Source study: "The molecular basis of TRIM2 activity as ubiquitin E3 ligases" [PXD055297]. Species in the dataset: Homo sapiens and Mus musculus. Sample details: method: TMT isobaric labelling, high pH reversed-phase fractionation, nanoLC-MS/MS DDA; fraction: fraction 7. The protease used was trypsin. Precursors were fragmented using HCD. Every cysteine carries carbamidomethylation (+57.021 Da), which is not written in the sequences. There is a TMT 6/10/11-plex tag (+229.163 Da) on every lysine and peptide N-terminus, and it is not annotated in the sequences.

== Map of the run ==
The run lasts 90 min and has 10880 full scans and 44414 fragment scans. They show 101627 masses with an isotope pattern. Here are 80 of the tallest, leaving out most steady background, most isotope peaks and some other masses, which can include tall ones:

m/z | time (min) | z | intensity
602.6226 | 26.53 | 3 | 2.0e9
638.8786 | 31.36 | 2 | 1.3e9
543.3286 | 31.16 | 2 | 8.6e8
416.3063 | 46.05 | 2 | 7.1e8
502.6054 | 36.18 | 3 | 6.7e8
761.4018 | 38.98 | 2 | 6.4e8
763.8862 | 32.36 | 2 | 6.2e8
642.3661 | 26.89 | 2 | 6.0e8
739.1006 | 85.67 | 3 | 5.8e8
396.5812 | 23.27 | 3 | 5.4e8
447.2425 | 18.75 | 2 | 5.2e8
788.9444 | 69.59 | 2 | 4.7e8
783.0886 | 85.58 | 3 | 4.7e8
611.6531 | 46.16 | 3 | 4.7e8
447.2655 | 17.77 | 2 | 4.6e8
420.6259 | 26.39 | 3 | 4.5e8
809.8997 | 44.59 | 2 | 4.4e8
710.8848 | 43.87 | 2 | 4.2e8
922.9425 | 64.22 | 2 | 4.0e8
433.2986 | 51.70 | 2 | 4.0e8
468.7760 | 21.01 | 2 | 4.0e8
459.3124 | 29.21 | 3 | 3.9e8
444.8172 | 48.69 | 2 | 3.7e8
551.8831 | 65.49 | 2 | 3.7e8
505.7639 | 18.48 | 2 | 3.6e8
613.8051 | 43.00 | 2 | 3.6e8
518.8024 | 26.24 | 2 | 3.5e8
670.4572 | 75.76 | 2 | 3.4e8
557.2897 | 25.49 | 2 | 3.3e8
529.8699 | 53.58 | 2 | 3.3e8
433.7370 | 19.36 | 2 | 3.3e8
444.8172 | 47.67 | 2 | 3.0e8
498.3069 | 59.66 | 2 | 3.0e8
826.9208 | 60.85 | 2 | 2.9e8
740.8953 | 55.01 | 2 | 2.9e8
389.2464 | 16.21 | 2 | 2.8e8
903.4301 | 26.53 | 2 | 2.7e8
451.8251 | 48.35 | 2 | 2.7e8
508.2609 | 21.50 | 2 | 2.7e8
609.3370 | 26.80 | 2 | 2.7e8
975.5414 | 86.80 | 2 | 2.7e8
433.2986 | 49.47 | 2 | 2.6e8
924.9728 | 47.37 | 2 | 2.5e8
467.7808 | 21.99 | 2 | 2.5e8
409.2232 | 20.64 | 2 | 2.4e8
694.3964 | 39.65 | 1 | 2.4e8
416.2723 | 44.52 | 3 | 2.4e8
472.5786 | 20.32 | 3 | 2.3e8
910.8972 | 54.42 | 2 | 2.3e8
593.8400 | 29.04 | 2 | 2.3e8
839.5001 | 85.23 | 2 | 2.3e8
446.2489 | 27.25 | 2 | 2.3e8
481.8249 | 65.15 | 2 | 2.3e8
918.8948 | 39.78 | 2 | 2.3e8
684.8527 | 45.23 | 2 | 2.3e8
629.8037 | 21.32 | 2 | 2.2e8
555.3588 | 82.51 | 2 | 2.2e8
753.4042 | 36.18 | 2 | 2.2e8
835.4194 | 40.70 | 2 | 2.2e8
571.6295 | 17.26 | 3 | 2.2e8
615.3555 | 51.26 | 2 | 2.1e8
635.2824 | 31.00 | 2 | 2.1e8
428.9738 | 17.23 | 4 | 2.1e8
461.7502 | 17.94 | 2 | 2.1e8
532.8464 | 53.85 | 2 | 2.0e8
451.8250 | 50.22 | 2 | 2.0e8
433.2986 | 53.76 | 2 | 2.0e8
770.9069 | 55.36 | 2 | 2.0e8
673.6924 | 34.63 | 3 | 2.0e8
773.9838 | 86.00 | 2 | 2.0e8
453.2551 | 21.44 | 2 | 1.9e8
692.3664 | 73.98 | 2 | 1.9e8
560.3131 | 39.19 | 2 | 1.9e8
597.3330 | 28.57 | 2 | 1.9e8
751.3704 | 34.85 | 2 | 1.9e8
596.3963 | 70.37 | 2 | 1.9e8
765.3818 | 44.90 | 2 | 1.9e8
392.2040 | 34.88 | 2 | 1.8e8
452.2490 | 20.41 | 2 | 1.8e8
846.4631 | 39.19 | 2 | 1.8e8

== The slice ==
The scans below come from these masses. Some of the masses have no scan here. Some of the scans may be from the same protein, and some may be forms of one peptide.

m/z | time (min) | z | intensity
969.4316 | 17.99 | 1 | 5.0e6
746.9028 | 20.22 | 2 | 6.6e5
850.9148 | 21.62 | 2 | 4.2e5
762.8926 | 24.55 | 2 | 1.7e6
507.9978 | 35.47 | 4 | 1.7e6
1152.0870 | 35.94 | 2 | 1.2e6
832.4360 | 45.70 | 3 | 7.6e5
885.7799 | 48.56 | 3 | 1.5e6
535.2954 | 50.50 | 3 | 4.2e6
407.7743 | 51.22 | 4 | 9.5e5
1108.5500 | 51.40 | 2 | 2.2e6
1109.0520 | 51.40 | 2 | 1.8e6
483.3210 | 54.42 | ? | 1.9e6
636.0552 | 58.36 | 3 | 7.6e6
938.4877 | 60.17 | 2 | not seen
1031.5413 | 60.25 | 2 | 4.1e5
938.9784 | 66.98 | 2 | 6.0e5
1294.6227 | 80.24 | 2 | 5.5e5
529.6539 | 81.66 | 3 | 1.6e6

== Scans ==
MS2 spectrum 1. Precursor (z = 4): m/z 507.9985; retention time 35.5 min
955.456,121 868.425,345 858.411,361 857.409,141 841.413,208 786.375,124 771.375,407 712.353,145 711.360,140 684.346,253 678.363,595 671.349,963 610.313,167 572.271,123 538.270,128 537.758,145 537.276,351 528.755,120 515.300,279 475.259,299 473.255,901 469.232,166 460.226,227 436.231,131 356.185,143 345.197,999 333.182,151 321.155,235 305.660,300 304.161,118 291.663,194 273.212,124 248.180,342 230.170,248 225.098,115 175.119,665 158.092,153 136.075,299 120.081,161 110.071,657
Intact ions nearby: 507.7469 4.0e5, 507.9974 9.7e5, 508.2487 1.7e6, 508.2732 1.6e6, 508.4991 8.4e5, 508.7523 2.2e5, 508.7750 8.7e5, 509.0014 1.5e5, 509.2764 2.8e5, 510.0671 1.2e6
Match: GADHTPEHSPSFTNFR
Assignment confidence: 99%
Protein: Bromodomain adjacent to zinc finger domain protein 1A (Baz1a, O88379)
Ion assignments: {"b3": 473.255, "y1": 175.119, "imm H": 110.071, "y6": 771.375, "y4": 537.276, "y7": 868.425, "b4²⁺": 305.660, "y5": 684.346, "tag ion": 230.170, "b7-H2O²⁺": 460.226, "b4": 610.313, "b7²⁺": 469.232, "imm F": 120.081, "y1-NH3": 158.092, "b8²⁺": 537.758, "b5²⁺": 356.185, "b5": 711.360, "y3": 436.231, "b9-H2O²⁺": 572.271, "y8": 955.456, "b8-H2O²⁺": 528.755, "internal HS": 225.098}

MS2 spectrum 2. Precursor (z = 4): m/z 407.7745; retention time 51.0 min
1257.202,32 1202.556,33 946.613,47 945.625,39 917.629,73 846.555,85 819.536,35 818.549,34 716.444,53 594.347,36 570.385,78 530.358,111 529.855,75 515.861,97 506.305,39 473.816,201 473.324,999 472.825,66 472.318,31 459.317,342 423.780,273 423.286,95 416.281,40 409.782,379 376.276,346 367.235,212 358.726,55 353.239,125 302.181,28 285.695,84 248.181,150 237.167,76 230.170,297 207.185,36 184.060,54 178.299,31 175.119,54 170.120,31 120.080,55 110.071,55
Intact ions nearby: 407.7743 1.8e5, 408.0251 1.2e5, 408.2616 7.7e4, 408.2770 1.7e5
Match: HRPLIVLPPK
Assignment confidence: 99%
Protein: Insulin-like growth factor 2 (Igf2, P09535)
Ion assignments: {"y2": 473.324, "y1": 376.276, "tag ion": 230.170, "b5²⁺": 423.780, "b1": 367.235, "b5": 846.555, "y3²⁺": 285.695, "y3": 570.385, "y2²⁺": 237.167, "b7²⁺": 529.855, "a6": 917.629, "b4-NH3²⁺": 358.726, "imm H": 110.071, "b4-NH3": 716.444, "b2-NH3": 506.305, "b6": 945.625, "b3-NH3²⁺": 302.181}

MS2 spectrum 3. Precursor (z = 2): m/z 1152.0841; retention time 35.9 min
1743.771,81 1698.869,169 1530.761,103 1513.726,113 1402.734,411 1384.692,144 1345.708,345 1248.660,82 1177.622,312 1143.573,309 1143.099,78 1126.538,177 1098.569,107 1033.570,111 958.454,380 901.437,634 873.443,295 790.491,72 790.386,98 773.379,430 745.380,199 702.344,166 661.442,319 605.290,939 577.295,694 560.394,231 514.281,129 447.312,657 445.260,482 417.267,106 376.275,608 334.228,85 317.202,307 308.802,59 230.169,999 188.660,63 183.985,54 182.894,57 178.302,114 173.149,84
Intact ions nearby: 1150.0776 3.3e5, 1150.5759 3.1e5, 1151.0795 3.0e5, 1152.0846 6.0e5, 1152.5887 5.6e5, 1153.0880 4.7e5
Match: SQCPAQGPAGSNEETIAK
Assignment confidence: 99%
Protein: NAC-alpha domain-containing protein 1 (Nacad, Q5SWP3)
Ion assignments: {"tag ion": 230.169, "b3": 605.290, "a3": 577.295, "y2": 447.312, "b6": 901.437, "y1": 376.275, "b2": 445.260, "b5": 773.379, "y12": 1402.734, "b7": 958.454, "y11": 1345.708, "y4": 661.442, "y9": 1177.622, "precursor-NH3²⁺": 1143.573, "b1": 317.202, "a6": 873.443, "y3": 560.394, "a5": 745.380, "b9": 1126.538, "y15": 1698.869, "b4": 702.344, "y7": 1033.570, "a2": 417.267, "y10": 1248.660, "b15": 1743.771, "y5": 790.491}

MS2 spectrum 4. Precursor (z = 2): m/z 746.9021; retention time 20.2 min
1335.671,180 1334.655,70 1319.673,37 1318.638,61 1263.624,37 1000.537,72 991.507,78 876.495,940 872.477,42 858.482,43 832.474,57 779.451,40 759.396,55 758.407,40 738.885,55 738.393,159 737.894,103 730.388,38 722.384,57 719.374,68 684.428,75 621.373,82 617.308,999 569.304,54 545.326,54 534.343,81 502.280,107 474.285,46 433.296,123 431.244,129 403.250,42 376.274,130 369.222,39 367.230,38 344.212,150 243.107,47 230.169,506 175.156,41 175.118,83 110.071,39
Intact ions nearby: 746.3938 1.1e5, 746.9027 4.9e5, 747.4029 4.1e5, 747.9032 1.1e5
Match: NSADPGTSTGK
Assignment confidence: 99%
Protein: Transcription factor IIIB 90 kDa subunit (Brf1, Q8CFK2)
Ion assignments: {"b4": 617.308, "y7": 876.495, "tag ion": 230.169, "precursor-NH3²⁺": 738.393, "b1": 344.212, "y1": 376.274, "b2": 431.244, "y2": 433.296, "b3": 502.280, "precursor-H2O²⁺": 737.894, "y4": 621.373, "y3": 534.343, "a3": 474.285, "y7-H2O": 858.482, "a2": 403.250}

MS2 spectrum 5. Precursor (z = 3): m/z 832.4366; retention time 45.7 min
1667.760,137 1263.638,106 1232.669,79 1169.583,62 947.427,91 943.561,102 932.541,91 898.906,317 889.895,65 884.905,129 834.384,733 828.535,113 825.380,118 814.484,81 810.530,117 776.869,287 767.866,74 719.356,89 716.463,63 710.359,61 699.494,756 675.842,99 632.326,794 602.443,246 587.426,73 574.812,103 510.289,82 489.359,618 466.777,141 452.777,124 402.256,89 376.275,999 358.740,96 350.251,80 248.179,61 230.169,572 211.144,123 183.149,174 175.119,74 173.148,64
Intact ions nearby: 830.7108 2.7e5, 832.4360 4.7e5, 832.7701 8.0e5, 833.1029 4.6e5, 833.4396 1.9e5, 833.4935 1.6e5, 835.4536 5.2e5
Match: KESESEDSSDDEPLIK
Assignment confidence: 99%
Protein: Protein DEK (Dek, Q7TNV0)
Ion assignments: {"y1": 376.275, "b7²⁺": 632.326, "y4": 699.494, "b11²⁺": 834.384, "y2": 489.359, "tag ion": 230.169, "b12²⁺": 898.906, "b10²⁺": 776.869, "y3": 602.443, "internal PL-CO": 183.149, "b4²⁺": 466.777, "b11": 1667.760, "internal PL": 211.144, "b11-H2O²⁺": 825.380, "y5-H2O": 810.530, "y5": 828.535, "b7": 1263.638, "b6²⁺": 574.812, "y6": 943.561, "b8²⁺": 675.842, "b2²⁺": 358.740, "b4": 932.541, "b13²⁺": 947.427, "b9²⁺": 719.356, "b3²⁺": 402.256, "b5²⁺": 510.289, "y4²⁺": 350.251, "b10-H2O²⁺": 767.866, "b1": 587.426, "b12-H2O²⁺": 889.895, "b2": 716.463, "b9-H2O²⁺": 710.359}

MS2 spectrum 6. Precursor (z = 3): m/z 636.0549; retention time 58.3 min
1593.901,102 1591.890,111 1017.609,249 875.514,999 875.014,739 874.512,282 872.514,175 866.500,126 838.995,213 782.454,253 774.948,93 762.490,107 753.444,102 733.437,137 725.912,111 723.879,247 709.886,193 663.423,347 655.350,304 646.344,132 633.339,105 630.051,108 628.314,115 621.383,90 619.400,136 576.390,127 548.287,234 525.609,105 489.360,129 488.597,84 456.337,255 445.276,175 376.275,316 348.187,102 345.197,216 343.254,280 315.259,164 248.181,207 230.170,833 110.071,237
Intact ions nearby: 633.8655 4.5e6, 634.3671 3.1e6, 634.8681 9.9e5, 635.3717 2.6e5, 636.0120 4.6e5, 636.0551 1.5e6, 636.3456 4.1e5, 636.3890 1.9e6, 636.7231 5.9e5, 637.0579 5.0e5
Match: LLYNRPGTVSSLK
Assignment confidence: 99%
Protein: Protein DEK (Dek, Q7TNV0)
Ion assignments: {"tag ion": 230.170, "y4": 663.423, "y1": 376.275, "b1": 343.254, "b2": 456.337, "y12²⁺": 782.454, "y8": 1017.609, "b5²⁺": 445.276, "b5-NH3": 872.514, "a1": 315.259, "b4": 733.437, "b3": 619.400, "y2": 489.360, "y3": 576.390, "y11²⁺": 725.912, "precursor-H2O³⁺": 630.051, "y5": 762.490}

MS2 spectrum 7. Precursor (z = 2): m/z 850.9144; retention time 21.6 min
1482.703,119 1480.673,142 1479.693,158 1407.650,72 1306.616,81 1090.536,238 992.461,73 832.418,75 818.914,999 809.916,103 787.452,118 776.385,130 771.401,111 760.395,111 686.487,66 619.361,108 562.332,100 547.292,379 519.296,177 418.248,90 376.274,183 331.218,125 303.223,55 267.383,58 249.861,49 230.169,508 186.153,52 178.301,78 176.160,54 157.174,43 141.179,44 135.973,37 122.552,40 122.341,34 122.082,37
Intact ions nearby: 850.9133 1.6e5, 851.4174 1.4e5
Match: TSEPTSCM(+15.99)GEK
Assignment confidence: 99%
Protein: NAC-alpha domain-containing protein 1 (Nacad, Q5SWP3)
Ion assignments: {"precursor-CH4SO²⁺": 818.914, "tag ion": 230.169, "b3": 547.292, "y8-CH4SO": 1090.536, "y1": 376.274, "a3": 519.296, "b1": 331.218, "y3": 562.332, "b2": 418.248, "y10-CH4SO": 1306.616, "b6": 832.418, "b7": 992.461, "a1": 303.223}

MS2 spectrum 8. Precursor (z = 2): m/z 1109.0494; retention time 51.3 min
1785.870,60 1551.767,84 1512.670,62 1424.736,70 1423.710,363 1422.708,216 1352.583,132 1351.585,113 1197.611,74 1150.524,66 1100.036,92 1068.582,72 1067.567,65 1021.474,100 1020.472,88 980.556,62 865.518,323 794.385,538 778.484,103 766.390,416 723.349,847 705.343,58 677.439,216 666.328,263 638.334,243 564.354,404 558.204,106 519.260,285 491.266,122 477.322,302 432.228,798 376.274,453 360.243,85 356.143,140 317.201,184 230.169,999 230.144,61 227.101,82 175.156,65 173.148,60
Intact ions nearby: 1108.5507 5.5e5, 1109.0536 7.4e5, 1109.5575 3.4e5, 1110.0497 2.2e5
Match: SDSFGAPEESDSTLSTK as its M+1 isotope
Assignment confidence: 99%
Protein: NAC-alpha domain-containing protein 1 (Nacad, Q5SWP3)
Ion assignments: {"tag ion": 230.169, "b5": 723.349, "b2": 432.228, "b6": 794.385, "y1": 376.274, "a6": 766.390, "y3": 564.354, "y11 13C": 1423.710, "y6": 865.518, "y2": 477.322, "b3": 519.260, "b4": 666.328, "a4": 638.334, "y4": 677.439, "y11": 1422.708, "b1": 317.201, "internal PEE": 356.143, "b11 13C": 1352.583, "a3": 491.266, "b11": 1351.585, "internal PEESD": 558.204, "y5": 778.484, "b8 13C": 1021.474, "precursor-NH3²⁺": 1100.036, "b8": 1020.472, "internal PE": 227.101, "y8": 1067.567, "b5-H2O": 705.343}

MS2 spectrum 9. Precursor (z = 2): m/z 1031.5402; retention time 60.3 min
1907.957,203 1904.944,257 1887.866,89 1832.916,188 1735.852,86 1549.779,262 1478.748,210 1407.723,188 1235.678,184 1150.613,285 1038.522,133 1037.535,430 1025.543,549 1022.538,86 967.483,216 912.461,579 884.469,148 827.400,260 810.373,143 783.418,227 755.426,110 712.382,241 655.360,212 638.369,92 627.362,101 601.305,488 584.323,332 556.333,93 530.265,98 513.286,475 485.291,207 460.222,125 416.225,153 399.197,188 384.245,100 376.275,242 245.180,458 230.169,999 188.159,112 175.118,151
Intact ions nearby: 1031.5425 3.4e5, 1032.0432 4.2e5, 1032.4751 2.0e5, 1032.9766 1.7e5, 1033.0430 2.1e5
Match: PGEAAGAELPLPEAGGPGSR
Assignment confidence: 99%
Protein: NAC-alpha domain-containing protein 1 (Nacad, Q5SWP3)
Ion assignments: {"tag ion": 230.169, "b8": 912.461, "b9": 1025.543, "y7": 601.305, "b3": 513.286, "y11": 1037.535, "b4": 584.323, "y12": 1150.613, "y17": 1549.779, "y9": 827.400, "b6": 712.382, "b7": 783.418, "b5": 655.360, "y16": 1478.748, "a3": 485.291, "y15": 1407.723, "y4-NH3": 399.197, "b11": 1235.678, "y4": 416.225, "y1": 175.118, "a8": 884.469, "y9-NH3": 810.373, "a7": 755.426, "a5": 627.362, "b2": 384.245, "y6": 530.265, "y19": 1735.852, "precursor-H2O²⁺": 1022.538}

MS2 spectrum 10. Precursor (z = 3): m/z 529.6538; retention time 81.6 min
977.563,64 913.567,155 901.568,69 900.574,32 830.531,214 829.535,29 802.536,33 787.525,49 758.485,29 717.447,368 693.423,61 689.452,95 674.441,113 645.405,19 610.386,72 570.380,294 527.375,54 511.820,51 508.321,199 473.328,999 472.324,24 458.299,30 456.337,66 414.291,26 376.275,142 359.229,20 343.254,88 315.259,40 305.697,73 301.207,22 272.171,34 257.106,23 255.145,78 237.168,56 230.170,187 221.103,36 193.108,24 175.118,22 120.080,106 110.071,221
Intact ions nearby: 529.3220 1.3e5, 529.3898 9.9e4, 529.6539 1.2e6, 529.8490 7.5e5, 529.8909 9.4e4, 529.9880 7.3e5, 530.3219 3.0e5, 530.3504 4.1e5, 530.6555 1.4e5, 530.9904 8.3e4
Match: ILNFLM(+15.99)HPK
Assignment confidence: 99%
Protein: Protein DEK (Dek, Q7TNV0)
Ion assignments: {"y2": 473.328, "b4": 717.447, "b3": 570.380, "imm H": 110.071, "b5": 830.531, "precursor-CH4SO³⁺": 508.321, "tag ion": 230.170, "b6-CH4SO": 913.567, "y1": 376.275, "imm F": 120.080, "a4": 689.452, "b1": 343.254, "y3²⁺": 305.697, "y3": 610.386, "b2": 456.337, "b6": 977.563, "y4-CH4SO": 693.423, "y2²⁺": 237.168, "a1": 315.259, "a5": 802.536}

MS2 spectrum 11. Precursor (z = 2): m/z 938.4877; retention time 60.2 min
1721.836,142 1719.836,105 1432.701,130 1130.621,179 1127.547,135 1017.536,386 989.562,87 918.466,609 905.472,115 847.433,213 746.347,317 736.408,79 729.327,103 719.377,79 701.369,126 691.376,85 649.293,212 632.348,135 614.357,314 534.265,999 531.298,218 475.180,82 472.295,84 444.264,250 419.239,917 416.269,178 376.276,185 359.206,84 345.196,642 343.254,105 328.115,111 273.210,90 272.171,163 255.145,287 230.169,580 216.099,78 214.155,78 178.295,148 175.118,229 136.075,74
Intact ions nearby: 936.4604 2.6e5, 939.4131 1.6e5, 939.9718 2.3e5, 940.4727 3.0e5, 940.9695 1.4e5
Match: DVSTSQAVLPDDFPR
Assignment confidence: 99%
Protein: Insulin-like growth factor 2 (Igf2, P09535)
Ion assignments: {"y4": 534.265, "y3": 419.239, "b1": 345.196, "b7": 918.466, "tag ion": 230.169, "b8": 1017.536, "y6": 746.347, "y2-NH3": 255.145, "b2": 444.264, "y1": 175.118, "b3": 531.298, "b6": 847.433, "y5": 649.293, "b9": 1130.621, "a2": 416.269, "y2": 272.171, "b4": 632.348, "y13": 1432.701, "b5-H2O": 701.369, "internal PDD": 328.115, "a5": 691.376, "internal PDDF": 475.180, "b5": 719.377, "internal SQ": 216.099}

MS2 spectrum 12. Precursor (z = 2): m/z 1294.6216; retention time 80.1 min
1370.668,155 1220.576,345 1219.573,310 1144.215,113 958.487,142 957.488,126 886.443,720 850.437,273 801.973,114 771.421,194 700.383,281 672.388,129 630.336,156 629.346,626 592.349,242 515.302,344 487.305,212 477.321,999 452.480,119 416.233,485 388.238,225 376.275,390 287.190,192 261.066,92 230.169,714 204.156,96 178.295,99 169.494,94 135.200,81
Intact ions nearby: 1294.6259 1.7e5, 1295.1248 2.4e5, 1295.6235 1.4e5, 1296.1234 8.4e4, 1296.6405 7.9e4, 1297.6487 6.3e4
Match: GEVNAADAFDIGSFDEEDTK
Assignment confidence: 99%
Protein: Beta-adrenergic receptor kinase 1 (Grk2, Q99MK8) (or a close relative)
Ion assignments: {"y2": 477.321, "b7": 886.443, "tag ion": 230.169, "b4": 629.346, "b2": 416.233, "y1": 376.275, "b10 13C": 1220.576, "b3": 515.302, "b10": 1219.573, "b5": 700.383, "y5": 850.437, "y3": 592.349, "a2": 388.238, "a3": 487.305, "b6": 771.421, "b1": 287.190, "b8 13C": 958.487, "a5": 672.388, "b8": 957.488}

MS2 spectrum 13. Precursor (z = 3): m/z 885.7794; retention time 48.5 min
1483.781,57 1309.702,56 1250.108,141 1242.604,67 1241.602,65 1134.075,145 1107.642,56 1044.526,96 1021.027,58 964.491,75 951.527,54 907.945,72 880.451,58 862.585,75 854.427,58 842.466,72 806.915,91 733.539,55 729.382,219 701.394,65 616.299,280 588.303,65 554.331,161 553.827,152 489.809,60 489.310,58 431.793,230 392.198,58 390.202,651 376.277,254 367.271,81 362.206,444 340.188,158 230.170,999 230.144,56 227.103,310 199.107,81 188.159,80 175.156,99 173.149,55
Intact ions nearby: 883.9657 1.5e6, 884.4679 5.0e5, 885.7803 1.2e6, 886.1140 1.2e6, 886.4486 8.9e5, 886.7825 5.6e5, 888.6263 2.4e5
Match: CPEILSDESSSDEDEKK
Assignment confidence: 99%
Protein: Protein DEK (Dek, Q7TNV0)
Ion assignments: {"tag ion": 230.170, "b1": 390.202, "a1": 362.206, "internal PE": 227.103, "b3": 616.299, "y1": 376.277, "y3²⁺": 431.793, "b4": 729.382, "y5²⁺ 13C": 554.331, "internal PEI": 340.188, "y5²⁺": 553.827, "b7": 1044.526, "y2²⁺": 367.271, "internal PE-CO": 199.107, "y3": 862.585, "b5": 842.466, "a3": 588.303, "y4²⁺ 13C": 489.809, "y4²⁺": 489.310, "y2": 733.539}

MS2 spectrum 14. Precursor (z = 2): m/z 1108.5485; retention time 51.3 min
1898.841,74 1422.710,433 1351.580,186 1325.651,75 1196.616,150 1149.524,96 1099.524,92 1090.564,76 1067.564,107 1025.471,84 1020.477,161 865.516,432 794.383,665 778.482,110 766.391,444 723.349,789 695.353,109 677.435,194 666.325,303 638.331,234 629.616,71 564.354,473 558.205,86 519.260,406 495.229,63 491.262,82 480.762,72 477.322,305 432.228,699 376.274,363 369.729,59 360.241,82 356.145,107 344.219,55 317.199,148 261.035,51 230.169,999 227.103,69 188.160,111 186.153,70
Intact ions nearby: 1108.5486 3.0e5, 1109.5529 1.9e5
Match: SDSFGAPEESDSTLSTK
Assignment confidence: 99%
Protein: NAC-alpha domain-containing protein 1 (Nacad, Q5SWP3)
Ion assignments: {"tag ion": 230.169, "b5": 723.349, "b2": 432.228, "b6": 794.383, "y3": 564.354, "a6": 766.391, "y11": 1422.710, "y6": 865.516, "b3": 519.260, "y1": 376.274, "y2": 477.322, "b4": 666.325, "a4": 638.331, "y4": 677.435, "b11": 1351.580, "b8": 1020.477, "y9": 1196.616, "b1": 317.199, "y5": 778.482, "a5": 695.353, "y8": 1067.564, "internal PEE": 356.145, "b9": 1149.524, "internal PEESD": 558.205, "a3": 491.262, "y10": 1325.651, "internal PE": 227.103}

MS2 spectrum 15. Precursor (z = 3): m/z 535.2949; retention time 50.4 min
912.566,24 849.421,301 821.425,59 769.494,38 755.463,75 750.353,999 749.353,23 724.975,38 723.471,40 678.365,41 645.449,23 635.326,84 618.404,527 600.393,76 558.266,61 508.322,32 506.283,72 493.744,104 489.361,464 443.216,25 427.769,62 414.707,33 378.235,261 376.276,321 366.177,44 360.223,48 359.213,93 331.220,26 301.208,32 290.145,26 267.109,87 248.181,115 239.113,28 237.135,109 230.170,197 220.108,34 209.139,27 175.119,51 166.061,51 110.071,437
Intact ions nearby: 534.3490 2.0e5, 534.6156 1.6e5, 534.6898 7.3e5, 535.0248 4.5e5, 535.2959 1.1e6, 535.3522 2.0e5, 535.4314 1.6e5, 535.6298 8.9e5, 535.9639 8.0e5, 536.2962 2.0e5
Match: EFEDVHELK
Assignment confidence: 99%
Protein: Leucine-rich repeat-containing protein 17 (Lrrc17, Q9CXD9)
Ion assignments: {"b4": 750.353, "y3": 618.404, "y2": 489.361, "imm H": 110.071, "y1": 376.276, "b5": 849.421, "y4²⁺": 378.235, "tag ion": 230.170, "internal VH": 237.135, "b6²⁺": 493.744, "b1": 359.213, "internal HE": 267.109, "b3": 635.326, "y3-H2O": 600.393, "y4": 755.463, "b2": 506.283, "y5²⁺": 427.769, "b7²⁺": 558.266, "a5": 821.425, "internal VHE": 366.177, "internal HE-CO": 239.113, "internal VH-CO": 209.139, "a1": 331.220}

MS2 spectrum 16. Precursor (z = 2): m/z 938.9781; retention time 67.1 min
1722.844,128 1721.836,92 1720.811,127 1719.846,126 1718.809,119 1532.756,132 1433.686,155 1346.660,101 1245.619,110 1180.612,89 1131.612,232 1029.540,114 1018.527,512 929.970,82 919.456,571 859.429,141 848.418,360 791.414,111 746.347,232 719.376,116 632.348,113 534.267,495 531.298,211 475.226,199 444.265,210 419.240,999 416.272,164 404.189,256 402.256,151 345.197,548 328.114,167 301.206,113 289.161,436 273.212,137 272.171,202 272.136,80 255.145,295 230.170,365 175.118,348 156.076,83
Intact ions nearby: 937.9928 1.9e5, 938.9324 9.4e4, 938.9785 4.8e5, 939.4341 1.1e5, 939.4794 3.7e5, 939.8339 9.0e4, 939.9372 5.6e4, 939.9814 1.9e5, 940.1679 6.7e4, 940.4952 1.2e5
Relative to scan 11, this peptide measures about 0.98 Da heavier. Recurring here: that scan's b3, b4, b5, y1, y2, y3, y4 and y6. Shifted by that mass: scan 11's b6 to 848.418, b7 to 919.456, b8 to 1018.527, b9 to 1131.612, y13 to 1433.686.
Match: DVSTSQ(+0.98)AVLPDDFPR
Assignment confidence: 99%
Protein: Insulin-like growth factor 2 (Igf2, P09535)
Ion assignments: {"y3": 419.240, "b7": 919.456, "b1": 345.197, "b8": 1018.527, "y4": 534.267, "tag ion": 230.170, "b6": 848.418, "y1": 175.118, "y2-NH3": 255.145, "b9": 1131.612, "y6": 746.347, "b3": 531.298, "b2": 444.265, "y2": 272.171, "internal PDD": 328.114, "a2": 416.272, "y13": 1433.686, "y7": 859.429, "y14": 1532.756, "b5": 719.376, "y9": 1029.540, "b4": 632.348, "y11": 1245.619, "y12": 1346.660, "precursor-H2O²⁺": 929.970}

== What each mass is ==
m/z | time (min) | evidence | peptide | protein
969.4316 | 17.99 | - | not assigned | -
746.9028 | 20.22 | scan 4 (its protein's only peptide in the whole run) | NSADPGTSTGK | Brf1 (rests on one peptide)
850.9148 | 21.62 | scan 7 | TSEPTSCM(+15.99)GEK | Nacad
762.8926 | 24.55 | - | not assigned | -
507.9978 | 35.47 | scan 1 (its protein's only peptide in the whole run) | GADHTPEHSPSFTNFR | Baz1a (rests on one peptide)
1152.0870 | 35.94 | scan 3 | SQCPAQGPAGSNEETIAK | Nacad
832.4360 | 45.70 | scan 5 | KESESEDSSDDEPLIK | Dek
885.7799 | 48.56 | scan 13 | CPEILSDESSSDEDEKK | Dek
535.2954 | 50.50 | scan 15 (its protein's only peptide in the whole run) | EFEDVHELK | Lrrc17 (rests on one peptide)
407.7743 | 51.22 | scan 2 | HRPLIVLPPK | Igf2
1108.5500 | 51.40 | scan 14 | SDSFGAPEESDSTLSTK | Nacad
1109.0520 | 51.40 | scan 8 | SDSFGAPEESDSTLSTK as its M+1 isotope | Nacad
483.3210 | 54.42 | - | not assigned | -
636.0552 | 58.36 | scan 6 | LLYNRPGTVSSLK | Dek
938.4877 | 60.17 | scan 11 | DVSTSQAVLPDDFPR | Igf2
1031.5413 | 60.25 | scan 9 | PGEAAGAELPLPEAGGPGSR | Nacad
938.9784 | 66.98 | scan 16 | DVSTSQ(+0.98)AVLPDDFPR | Igf2
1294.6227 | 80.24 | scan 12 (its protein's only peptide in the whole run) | GEVNAADAFDIGSFDEEDTK | Grk2 (or a close relative) (rests on one peptide)
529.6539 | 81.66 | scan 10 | ILNFLM(+15.99)HPK | Dek

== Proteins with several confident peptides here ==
- Scans 2, 11 and 16: 2 peptides of Insulin-like growth factor 2 (Igf2, P09535). These scans cover residues 93-107 and 155-164 of its 180 residues.
- Scans 3, 7, 8, 9 and 14: 4 peptides of NAC-alpha domain-containing protein 1 (Nacad, Q5SWP3). These scans cover residues 70-89, 947-974 and 1333-1350 of its 1504 residues.
- Scans 5, 6, 10 and 13: 4 peptides of Protein DEK (Dek, Q7TNV0). These scans cover residues 116-128, 183-191, 226-242 and 304-319 of its 380 residues.